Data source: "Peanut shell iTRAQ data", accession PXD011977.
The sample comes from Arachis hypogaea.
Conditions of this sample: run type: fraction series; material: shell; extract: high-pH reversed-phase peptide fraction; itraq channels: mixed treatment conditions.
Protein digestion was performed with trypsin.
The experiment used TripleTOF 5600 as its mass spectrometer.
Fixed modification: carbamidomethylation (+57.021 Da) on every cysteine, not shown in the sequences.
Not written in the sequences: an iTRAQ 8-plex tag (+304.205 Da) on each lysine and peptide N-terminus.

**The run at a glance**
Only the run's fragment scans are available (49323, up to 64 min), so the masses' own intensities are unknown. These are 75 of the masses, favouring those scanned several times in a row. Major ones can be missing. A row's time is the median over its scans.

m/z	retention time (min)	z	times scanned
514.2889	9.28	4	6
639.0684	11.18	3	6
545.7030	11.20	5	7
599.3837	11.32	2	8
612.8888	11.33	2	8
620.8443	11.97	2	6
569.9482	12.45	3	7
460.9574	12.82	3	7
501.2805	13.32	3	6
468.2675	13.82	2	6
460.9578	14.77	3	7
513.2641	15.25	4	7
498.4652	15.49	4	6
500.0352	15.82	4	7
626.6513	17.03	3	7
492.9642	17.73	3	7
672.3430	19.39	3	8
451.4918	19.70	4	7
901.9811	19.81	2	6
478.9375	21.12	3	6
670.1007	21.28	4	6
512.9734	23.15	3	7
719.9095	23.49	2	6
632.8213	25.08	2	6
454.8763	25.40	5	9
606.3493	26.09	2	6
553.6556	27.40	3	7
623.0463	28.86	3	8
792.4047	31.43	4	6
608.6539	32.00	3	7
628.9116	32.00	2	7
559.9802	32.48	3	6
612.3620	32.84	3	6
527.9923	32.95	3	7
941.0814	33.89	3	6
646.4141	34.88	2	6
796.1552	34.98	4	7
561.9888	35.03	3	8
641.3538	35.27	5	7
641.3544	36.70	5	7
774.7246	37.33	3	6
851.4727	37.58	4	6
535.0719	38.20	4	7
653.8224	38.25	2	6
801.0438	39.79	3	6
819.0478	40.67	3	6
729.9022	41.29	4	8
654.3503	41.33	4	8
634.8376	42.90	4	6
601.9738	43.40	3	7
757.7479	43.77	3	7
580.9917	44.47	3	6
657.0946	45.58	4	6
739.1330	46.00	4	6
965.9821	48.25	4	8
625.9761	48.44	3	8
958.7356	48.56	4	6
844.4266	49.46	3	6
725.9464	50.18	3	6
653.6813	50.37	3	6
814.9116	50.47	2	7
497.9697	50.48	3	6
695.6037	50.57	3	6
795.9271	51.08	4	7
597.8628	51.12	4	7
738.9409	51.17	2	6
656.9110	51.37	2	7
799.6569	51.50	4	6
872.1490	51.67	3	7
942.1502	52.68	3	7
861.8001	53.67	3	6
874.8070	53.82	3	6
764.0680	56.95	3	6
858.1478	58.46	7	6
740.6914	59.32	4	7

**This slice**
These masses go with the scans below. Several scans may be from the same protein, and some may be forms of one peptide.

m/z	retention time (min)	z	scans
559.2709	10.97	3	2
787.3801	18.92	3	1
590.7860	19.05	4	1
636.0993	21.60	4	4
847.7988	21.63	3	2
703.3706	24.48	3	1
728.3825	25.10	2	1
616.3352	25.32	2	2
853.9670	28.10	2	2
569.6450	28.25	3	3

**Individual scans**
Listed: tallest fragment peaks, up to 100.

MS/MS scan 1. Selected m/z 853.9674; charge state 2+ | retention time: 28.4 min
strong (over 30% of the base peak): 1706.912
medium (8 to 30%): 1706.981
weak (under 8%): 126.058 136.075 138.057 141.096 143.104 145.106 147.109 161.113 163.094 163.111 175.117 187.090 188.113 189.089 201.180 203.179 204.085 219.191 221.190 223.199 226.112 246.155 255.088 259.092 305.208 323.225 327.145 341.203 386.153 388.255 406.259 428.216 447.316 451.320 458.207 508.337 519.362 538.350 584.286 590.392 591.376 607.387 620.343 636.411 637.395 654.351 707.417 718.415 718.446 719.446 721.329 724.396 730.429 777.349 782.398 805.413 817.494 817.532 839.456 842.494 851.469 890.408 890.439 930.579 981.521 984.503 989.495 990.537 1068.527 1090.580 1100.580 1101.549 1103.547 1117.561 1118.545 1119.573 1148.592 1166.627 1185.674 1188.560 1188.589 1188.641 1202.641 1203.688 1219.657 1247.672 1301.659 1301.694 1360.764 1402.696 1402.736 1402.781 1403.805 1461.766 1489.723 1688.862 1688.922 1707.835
Peak annotations:
1706.912 parent+
777.349 y7+
246.155 y2+
1188.589 y11+
175.117 y1+
989.495 y9+
590.392 b3+
1301.659 y12+
930.579 b6+
1461.766 b11+
406.259 b1+
718.446 b4+
1117.561 y10+
1203.688 b9+
817.494 b5+
1185.674 b9-H2O+
890.408 y8+
Candidates:
1. TLAQVIGSEEEAR (90%)
Source protein: MORF/ORRM1/DAG-like MORF domain-containing protein (Ahy_B04g069117, A0A444ZBR6)

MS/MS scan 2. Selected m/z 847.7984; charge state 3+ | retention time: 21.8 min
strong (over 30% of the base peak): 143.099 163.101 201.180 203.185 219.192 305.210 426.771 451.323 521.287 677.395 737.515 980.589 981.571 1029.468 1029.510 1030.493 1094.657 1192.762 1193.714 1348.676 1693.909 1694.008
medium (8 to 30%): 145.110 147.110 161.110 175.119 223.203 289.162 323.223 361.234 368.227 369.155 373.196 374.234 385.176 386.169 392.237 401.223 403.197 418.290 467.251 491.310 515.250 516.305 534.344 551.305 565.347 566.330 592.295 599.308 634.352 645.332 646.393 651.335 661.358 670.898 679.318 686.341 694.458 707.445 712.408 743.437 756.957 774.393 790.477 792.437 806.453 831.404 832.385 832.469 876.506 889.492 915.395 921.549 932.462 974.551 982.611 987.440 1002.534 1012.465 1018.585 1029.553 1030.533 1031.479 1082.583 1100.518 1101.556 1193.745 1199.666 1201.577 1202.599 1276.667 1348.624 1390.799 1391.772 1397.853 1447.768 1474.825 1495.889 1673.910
Peak annotations:
1094.657 b4+
981.571 b3+
1029.510 y9+
426.771 b2++
737.515 b1+
305.210 tag ion
289.162 y2+
645.332 y5+
403.197 y3+
670.898 b6++
1012.465 y9-NH3+
1193.745 b5+
175.119 y1+
1348.624 y12+
1201.577 y11+
1100.518 y10+
592.295 y11-H2O++
1495.889 b8-NH3+
756.957 b8++
515.250 y9++
831.404 y7+
Candidates:
1. KN(+0.98)EIVFTAPTGEEINNR (99%)
Source protein: MBD domain-containing protein (Ahy_B01g055378, A0A445AW10)

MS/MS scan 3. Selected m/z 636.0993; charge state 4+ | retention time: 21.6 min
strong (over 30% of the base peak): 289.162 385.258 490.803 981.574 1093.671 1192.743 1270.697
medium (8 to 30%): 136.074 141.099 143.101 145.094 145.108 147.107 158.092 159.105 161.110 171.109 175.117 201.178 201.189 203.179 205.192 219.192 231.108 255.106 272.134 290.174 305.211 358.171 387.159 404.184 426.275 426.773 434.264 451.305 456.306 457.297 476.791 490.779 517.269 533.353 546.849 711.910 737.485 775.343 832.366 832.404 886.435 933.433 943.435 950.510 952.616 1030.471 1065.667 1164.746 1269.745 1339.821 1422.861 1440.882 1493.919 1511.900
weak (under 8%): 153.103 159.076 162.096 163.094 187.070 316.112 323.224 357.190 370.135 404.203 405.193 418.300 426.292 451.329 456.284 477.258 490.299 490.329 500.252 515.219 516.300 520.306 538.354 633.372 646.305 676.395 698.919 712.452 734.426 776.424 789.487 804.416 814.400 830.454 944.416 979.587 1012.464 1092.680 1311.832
Peak annotations:
289.162 y2+
1093.671 b4+
490.803 b3++
1192.743 b5+
175.117 y1+
1339.821 b6+
1422.861 b7-H2O+
404.184 y3+
272.134 y2-NH3+
517.269 y4+
933.433 y8+
305.211 tag ion
952.616 a3+
1030.471 y9+
1511.900 b8+
1440.882 b7+
158.092 y1-NH3+
426.275 b2++
1493.919 b8-H2O+
1164.746 a5+
832.366 y7+
387.159 y3-NH3+
775.343 y6+
187.070 int. GE
159.076 int. TG
646.305 y5+
500.252 y4-NH3+
1012.464 y9-H2O+
316.112 int. GEE
Candidates:
1. KNEIVFTAPTGEEIN(+0.98)NR (98%)
Source protein: MBD domain-containing protein (Ahy_B01g055378, A0A445AW10)

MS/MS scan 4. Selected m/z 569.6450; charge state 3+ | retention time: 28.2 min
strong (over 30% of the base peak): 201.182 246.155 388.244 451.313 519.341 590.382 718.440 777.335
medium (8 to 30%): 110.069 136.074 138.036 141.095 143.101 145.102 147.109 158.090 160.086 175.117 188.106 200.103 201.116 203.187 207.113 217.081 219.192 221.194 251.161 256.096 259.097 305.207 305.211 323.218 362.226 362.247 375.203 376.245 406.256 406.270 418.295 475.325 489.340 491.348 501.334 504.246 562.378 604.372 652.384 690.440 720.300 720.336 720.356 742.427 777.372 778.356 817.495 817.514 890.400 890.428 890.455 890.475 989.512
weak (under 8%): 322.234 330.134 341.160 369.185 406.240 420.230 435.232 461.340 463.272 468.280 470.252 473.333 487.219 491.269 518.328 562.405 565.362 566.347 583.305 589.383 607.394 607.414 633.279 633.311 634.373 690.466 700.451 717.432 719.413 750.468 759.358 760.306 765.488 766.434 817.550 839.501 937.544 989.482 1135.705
The same neutral mass as scan 1, at another charge and at about the same time. Shared peaks include that scan's b1+, b3+, b4+, y1+, y2+, y7+, y8+ and y9+.
Peak annotations:
718.440 b4+
777.335 y7+
519.341 b2+
590.382 b3+
246.155 y2+
890.428 y8+
406.256 b1+
501.334 b2-H2O+
175.117 y1+
817.514 b5+
305.211 tag ion
504.246 y4+
491.348 a2+
158.090 y1-NH3+
375.203 y3+
562.378 a3+
690.440 a4+
188.106 y3++
633.279 y5+
989.482 y9+
760.306 y7-NH3+
487.219 y4-NH3+
Candidates:
1. TLAQVIGSEEEAR (99%)
Source protein: MORF/ORRM1/DAG-like MORF domain-containing protein (Ahy_B04g069117, A0A444ZBR6)

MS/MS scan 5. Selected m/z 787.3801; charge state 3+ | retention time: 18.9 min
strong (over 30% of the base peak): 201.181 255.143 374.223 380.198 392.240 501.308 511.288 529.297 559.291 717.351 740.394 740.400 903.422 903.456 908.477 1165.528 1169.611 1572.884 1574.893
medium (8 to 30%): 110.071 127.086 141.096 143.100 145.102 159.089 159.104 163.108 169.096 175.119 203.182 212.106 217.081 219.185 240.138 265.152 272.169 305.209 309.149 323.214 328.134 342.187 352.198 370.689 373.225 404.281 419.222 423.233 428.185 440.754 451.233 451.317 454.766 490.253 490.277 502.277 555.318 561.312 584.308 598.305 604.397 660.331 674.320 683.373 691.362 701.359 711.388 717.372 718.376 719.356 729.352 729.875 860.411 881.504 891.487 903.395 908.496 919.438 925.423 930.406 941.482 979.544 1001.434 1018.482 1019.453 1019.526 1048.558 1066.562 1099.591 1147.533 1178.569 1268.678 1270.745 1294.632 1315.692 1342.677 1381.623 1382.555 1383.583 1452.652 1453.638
Peak annotations:
529.297 b2+
717.351 y7+
511.288 b2-H2O+
392.240 b1+
501.308 a2+
740.400 b5+
255.143 y2-NH3+
903.422 y8+
1165.528 y10+
559.291 y5+
1381.623 y12+
159.089 imm W
110.071 imm H
373.225 y3+
729.352 b12++
175.119 y1+
598.305 b10++
1066.562 b9+
272.169 y2+
451.233 int. PGGPAA
660.331 y6+
908.496 b7+
979.544 b8+
265.152 b2++
1048.558 b9-H2O+
342.187 b4++
419.222 b6++
1452.652 y13+
683.373 b4+
1342.677 b11+
1001.434 y9-NH3+
1147.533 y10-H2O+
Candidates:
1. SHPGGPAASEFDWGTGETPR (99%)
Source protein: MBD domain-containing protein (Ahy_B01g055378, A0A445AW10)

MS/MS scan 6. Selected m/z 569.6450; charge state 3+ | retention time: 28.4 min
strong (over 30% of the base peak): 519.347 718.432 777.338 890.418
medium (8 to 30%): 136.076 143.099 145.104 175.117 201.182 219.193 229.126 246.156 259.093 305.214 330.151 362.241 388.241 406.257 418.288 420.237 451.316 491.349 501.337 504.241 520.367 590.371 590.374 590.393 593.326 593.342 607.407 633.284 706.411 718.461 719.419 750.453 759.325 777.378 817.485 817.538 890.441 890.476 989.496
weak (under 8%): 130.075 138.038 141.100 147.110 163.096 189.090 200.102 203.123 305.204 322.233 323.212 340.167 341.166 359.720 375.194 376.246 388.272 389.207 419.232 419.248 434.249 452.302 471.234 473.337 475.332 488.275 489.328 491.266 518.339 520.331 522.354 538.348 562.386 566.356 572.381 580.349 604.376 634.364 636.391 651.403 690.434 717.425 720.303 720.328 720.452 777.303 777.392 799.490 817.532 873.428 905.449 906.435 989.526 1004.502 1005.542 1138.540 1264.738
The same precursor as scan 4 and at about the same time. Shared peaks include scan 4's y1+, y2+, y3+, y4+, y5+, y7+, y8+ and y9+.
Peak annotations:
777.338 y7+
718.432 b4+
519.347 b2+
890.418 y8+
175.117 y1+
406.257 b1+
246.156 y2+
501.337 b2-H2O+
305.214 tag ion
989.496 y9+
759.325 y7-H2O+
590.374 b3+
491.349 a2+
633.284 y5+
229.126 y2-NH3+
504.241 y4+
375.194 y3+
720.328 y6+
799.490 b5-H2O+
562.386 a3+
572.381 b3-H2O+
Candidates:
1. TLAQVIGSEEEAR (99%)
Source protein: MORF/ORRM1/DAG-like MORF domain-containing protein (Ahy_B04g069117, A0A444ZBR6)

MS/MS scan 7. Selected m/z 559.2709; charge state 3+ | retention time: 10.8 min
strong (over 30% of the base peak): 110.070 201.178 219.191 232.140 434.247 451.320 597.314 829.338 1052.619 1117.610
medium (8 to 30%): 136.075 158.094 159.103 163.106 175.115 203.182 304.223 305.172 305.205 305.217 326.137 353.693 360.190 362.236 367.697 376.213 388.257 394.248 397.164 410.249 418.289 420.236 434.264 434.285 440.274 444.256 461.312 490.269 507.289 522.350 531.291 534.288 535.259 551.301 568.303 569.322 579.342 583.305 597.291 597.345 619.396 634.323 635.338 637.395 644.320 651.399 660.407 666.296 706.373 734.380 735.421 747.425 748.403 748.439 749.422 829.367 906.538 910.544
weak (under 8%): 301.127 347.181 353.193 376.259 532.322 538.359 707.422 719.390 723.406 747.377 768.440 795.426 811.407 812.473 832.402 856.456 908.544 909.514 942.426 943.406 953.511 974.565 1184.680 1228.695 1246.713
Peak annotations:
110.070 imm H
597.314 b2+
232.140 y2+
434.247 b1+
829.338 y7+
666.296 y6+
136.075 imm Y
175.115 y1+
706.373 a3+
569.322 a2+
158.094 y1-NH3+
367.697 b3++
734.380 b3+
942.426 y8+
Candidates:
1. EYHIYMTSDGR (99%)
Source protein: Aspartate aminotransferase (Ahy_A10g048140, A0A445B4C1)

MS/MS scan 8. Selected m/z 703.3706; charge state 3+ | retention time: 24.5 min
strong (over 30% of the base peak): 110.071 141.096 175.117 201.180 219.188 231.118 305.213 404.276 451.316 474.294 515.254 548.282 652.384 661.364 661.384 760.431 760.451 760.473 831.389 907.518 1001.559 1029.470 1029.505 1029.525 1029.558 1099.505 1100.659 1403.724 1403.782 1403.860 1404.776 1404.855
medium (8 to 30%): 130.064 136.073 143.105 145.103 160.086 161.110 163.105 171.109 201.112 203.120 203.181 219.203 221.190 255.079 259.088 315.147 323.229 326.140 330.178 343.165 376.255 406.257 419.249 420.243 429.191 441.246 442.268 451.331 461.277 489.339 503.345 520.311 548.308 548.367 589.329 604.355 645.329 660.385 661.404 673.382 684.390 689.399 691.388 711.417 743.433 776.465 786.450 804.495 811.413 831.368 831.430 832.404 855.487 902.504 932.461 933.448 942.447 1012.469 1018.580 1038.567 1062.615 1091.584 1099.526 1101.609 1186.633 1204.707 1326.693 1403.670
Compared with scan 2, the neutral mass is about 433.28 Da lighter. The peaks in common include that scan's y1+, y5+, y7+, y9+ and y9++. Moved by the same mass: scan 2's b4+ to 661.384 (b3+ here), b5+ to 760.451 (b4+ here).
Peak annotations:
1029.505 y9+
760.451 b4+
661.384 b3+
907.518 b5+
175.117 y1+
305.213 tag ion
831.389 y7+
515.254 y9++
520.311 a2+
419.249 b1+
645.329 y5+
548.308 b2+
1012.469 y9-NH3+
932.461 y8+
743.433 b4-NH3+
Candidates:
1. NEIVFTAPTGEEINNR (99%)
Source protein: MBD domain-containing protein (Ahy_B01g055378, A0A445AW10)

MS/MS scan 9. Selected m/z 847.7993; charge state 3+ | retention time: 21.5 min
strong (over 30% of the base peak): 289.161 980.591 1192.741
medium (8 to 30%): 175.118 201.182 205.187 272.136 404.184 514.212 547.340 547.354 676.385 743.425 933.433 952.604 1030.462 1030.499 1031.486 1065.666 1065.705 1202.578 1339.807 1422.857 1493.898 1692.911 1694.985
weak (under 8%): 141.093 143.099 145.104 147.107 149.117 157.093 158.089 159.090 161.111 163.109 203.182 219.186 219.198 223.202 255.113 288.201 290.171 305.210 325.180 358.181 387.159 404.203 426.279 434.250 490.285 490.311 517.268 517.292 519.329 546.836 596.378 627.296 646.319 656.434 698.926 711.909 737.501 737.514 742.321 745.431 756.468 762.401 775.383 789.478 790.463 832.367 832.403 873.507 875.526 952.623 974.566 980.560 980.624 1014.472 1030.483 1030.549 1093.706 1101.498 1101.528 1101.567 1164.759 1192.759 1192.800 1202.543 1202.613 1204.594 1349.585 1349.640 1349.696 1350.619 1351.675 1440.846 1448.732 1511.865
The same precursor as scan 2 and at about the same time. A modification may sit on another residue here, which would move the fragments between the two sites. Shared peaks include that scan's b1+, y1+ and y2+.
Peak annotations:
289.161 y2+
980.591 b3+
547.340 b4++
1422.857 b7-H2O+
952.604 a3+
272.136 y2-NH3+
1202.578 y11+
1339.807 b6+
175.118 y1+
1493.898 b8-H2O+
933.433 y8+
404.184 y3+
514.212 int. PTGEE
832.367 y7+
305.210 tag ion
1192.759 b5+
1440.846 b7+
1164.759 a5+
1030.483 y9+
1101.528 y10+
737.514 b1+
426.279 b2++
517.268 y4+
1349.640 y12+
387.159 y3-NH3+
646.319 y5+
627.296 int. PTGEEI
158.089 y1-NH3+
756.468 b8++
Candidates:
1. KNEIVFTAPTGEEIN(+0.98)NR (99%)
Source protein: MBD domain-containing protein (Ahy_B01g055378, A0A445AW10)

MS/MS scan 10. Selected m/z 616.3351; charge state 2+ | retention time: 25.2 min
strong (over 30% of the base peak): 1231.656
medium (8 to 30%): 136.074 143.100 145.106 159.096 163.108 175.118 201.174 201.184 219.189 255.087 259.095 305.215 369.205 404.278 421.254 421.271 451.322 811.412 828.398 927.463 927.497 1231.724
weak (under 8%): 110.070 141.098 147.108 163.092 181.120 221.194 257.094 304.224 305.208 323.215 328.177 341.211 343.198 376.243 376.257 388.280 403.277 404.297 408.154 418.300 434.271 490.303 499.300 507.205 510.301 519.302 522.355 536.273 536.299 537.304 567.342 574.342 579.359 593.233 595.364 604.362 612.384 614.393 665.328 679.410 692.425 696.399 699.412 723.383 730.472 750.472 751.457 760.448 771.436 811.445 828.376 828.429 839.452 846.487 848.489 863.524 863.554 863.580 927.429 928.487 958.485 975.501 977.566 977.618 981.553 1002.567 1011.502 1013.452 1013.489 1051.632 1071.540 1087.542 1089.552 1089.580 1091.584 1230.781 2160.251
Peak annotations:
1231.656 parent+
175.118 y1+
404.278 b1+
421.254 y3+
136.074 imm Y
811.412 b4+
828.398 y6+
665.328 y5+
958.485 b5+
696.399 b3+
536.273 y4+
567.342 b2+
Candidates:
1. VYEDFVR (99%)
Source protein: CCR4-NOT transcription complex subunit (Ahy_A02g009473, A0A445EHC9)

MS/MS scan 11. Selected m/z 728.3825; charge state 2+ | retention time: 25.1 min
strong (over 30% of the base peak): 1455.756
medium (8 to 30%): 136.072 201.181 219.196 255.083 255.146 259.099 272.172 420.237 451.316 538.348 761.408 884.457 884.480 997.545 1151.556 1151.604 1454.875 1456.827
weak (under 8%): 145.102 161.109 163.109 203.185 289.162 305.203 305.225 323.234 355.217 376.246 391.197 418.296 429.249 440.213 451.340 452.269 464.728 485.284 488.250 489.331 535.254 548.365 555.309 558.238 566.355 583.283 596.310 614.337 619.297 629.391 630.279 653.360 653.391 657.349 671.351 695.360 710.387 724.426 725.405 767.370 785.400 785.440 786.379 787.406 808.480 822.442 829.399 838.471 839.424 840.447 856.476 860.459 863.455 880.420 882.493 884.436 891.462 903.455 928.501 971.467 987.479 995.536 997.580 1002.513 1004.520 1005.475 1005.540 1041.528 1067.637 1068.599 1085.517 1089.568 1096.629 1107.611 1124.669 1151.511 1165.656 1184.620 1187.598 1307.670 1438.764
Peak annotations:
1455.756 parent+
761.408 y7+
255.146 y2-NH3+
272.172 y2+
695.360 b3+
1085.517 b7+
485.284 y5+
971.467 b5+
614.337 y6+
596.310 y6-H2O+
Candidates:
1. FNEFEGGVPR (90%)
Source protein: Cell wall hydroxyproline-rich glycoprotein (Ahy_A03g014341, A0A445DXI7)

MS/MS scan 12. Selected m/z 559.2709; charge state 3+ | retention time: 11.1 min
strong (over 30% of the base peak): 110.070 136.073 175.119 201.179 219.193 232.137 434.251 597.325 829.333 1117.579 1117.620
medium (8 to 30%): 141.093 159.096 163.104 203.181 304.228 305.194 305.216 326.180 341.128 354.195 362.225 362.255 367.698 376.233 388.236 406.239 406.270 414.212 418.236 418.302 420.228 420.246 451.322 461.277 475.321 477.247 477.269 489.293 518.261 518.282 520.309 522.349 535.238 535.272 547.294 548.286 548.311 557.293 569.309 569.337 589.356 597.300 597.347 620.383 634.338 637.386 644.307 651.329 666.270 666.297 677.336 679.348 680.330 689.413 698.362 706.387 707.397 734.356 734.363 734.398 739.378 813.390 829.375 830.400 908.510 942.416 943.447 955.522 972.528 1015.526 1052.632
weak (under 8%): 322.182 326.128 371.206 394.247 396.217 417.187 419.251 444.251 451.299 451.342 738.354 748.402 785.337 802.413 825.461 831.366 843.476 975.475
The same precursor as scan 7 and at about the same time. Recurring here: scan 7's b1+, b2+, b3+, b3++, y1+, y2+ and y6+.
Peak annotations:
110.070 imm H
434.251 b1+
597.325 b2+
232.137 y2+
175.119 y1+
666.297 y6+
734.363 b3+
535.238 y5+
706.387 a3+
367.698 b3++
414.212 int. YHI
Candidates:
1. EYHIYMTSDGR (95%)
Source protein: Aspartate aminotransferase (Ahy_A10g048140, A0A445B4C1)

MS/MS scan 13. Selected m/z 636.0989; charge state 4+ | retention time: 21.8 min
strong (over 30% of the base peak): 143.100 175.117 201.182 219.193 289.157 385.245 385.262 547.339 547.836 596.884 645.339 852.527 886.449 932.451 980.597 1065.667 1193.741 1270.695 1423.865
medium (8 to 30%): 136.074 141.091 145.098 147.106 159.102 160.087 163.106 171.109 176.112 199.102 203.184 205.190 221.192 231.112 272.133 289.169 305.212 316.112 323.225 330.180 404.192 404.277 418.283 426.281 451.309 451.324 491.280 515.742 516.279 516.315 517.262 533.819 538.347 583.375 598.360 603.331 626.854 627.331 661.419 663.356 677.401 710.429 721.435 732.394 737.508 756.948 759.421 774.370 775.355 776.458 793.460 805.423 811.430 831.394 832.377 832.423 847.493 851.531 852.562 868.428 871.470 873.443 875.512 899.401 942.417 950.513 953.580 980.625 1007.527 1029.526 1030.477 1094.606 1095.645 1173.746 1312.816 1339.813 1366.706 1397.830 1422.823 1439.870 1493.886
Same precursor as scan 3 and at about the same time. Shared peaks include that scan's b2++, b6+, y1+, y2+, y3+, y6+, y7+ and y9+.
Peak annotations:
980.597 b3+
175.117 y1+
289.157 y2+
547.339 b4++
596.884 b5++
1339.813 b6+
305.212 tag ion
272.133 y2-NH3+
737.508 b1+
832.377 y7+
1030.477 y9+
426.281 b2++
316.112 int. GEE
404.192 y3+
515.742 y9++
775.355 y6+
1493.886 b8-H2O+
875.512 b11-NH3++
Candidates:
1. KNEIVFTAPTGEEIN(+0.98)NR (80%)
Source protein: MBD domain-containing protein (Ahy_B01g055378, A0A445AW10), if the peptide is right

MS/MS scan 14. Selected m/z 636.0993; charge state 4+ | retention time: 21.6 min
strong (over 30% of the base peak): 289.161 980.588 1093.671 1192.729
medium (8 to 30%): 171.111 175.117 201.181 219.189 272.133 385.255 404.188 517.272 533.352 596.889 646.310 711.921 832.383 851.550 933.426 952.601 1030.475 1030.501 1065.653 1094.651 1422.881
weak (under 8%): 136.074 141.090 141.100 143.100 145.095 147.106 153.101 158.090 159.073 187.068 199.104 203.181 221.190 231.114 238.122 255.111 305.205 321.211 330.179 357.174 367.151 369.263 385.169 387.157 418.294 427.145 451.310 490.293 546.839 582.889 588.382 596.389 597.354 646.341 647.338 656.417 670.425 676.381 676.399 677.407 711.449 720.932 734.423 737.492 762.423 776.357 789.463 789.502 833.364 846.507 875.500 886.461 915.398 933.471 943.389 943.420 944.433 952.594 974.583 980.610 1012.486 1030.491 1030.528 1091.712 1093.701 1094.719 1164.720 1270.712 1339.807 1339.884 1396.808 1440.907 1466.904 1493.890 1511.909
Same precursor as scan 3 and at about the same time. Shared peaks include that scan's y1+, y2+, y3+, y4+, y5+, y7+, y8+ and y9+.
Peak annotations:
289.161 y2+
980.588 b3+
1093.671 b4+
1192.729 b5+
404.188 y3+
272.133 y2-NH3+
851.550 b2+
832.383 y7+
175.117 y1+
1422.881 b7-H2O+
711.921 b7-H2O++
933.426 y8+
952.601 a3+
517.272 y4+
1030.475 y9+
596.889 b5++
646.310 y5+
1493.890 b8-H2O+
369.263 b1++
1339.807 b6+
1511.909 b8+
875.500 b11-NH3++
387.157 y3-NH3+
670.425 b6++
720.932 b7++
158.090 y1-NH3+
1012.486 y9-H2O+
357.174 int. NEI
385.169 int. PTGE
846.507 b10-H2O++
Candidates:
1. KNEIVFTAPTGEEIN(+0.98)NR (99%)
Source protein: MBD domain-containing protein (Ahy_B01g055378, A0A445AW10)

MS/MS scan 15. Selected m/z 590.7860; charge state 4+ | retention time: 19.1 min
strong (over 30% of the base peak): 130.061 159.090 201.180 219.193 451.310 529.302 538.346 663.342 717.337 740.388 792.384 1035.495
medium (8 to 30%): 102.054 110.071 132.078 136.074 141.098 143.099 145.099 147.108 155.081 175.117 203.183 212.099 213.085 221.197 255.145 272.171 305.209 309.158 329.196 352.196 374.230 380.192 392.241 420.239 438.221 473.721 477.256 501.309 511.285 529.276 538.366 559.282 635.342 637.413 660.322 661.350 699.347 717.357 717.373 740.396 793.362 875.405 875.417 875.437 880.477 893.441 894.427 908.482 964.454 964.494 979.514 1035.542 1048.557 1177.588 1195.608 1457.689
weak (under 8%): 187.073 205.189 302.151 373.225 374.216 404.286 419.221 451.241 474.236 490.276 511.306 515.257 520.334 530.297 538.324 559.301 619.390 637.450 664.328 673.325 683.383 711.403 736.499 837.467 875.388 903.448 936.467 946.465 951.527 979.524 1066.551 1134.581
Same neutral mass as scan 5, at another charge and at about the same time. Recurring here: scan 5's b8+, b9+, y1+, y2+, y3+, y5+, y6+ and y7+.
Peak annotations:
159.090 imm W
529.302 b2+
255.145 y2-NH3+
501.309 a2+
559.282 y5+
908.482 b7+
392.241 b1+
305.209 tag ion
511.285 b2-H2O+
1048.557 b9-H2O+
272.171 y2+
175.117 y1+
110.071 imm H
699.347 y7-H2O+
717.357 y7+
1195.608 b10+
740.396 b5+
1457.689 b12+
660.322 y6+
380.192 int. PGGPA
102.054 imm E
1177.588 b10-H2O+
373.225 y3+
903.448 y8+
837.467 b6+
490.276 b8++
1066.551 b9+
979.524 b8+
951.527 a8+
683.383 b4+
Candidates:
1. SHPGGPAASEFDWGTGETPR (99%)
Source protein: MBD domain-containing protein (Ahy_B01g055378, A0A445AW10)

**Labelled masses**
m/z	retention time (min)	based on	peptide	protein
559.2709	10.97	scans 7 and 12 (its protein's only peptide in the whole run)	EYHIYMTSDGR	Aspartate aminotransferase (A0A445B4C1) (rests on one peptide)
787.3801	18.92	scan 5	SHPGGPAASEFDWGTGETPR	MBD domain-containing protein (A0A445AW10)
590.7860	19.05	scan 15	SHPGGPAASEFDWGTGETPR	MBD domain-containing protein (A0A445AW10)
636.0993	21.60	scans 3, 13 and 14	KNEIVFTAPTGEEIN(+0.98)NR	MBD domain-containing protein (A0A445AW10)
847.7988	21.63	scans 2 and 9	KNEIVFTAPTGEEIN(+0.98)NR	MBD domain-containing protein (A0A445AW10)
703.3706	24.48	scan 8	NEIVFTAPTGEEINNR	MBD domain-containing protein (A0A445AW10)
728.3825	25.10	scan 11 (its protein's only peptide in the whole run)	FNEFEGGVPR	Cell wall hydroxyproline-rich glycoprotein (A0A445DXI7) (rests on one peptide)
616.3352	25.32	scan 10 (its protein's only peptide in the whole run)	VYEDFVR	CCR4-NOT transcription complex subunit (A0A445EHC9) (rests on one peptide)
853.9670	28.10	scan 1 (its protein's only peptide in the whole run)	TLAQVIGSEEEAR	MORF/ORRM1/DAG-like MORF domain-containing protein (A0A444ZBR6) (rests on one peptide)
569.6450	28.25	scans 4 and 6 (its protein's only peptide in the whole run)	TLAQVIGSEEEAR	MORF/ORRM1/DAG-like MORF domain-containing protein (A0A444ZBR6) (rests on one peptide)

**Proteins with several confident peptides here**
- Scans 2, 3, 5, 8, 9, 14 and 15: 3 peptides of MBD domain-containing protein (Ahy_B01g055378, A0A445AW10). These scans cover residues 113-129 and 138-157 of its 358 residues. Scan 13 may belong here too.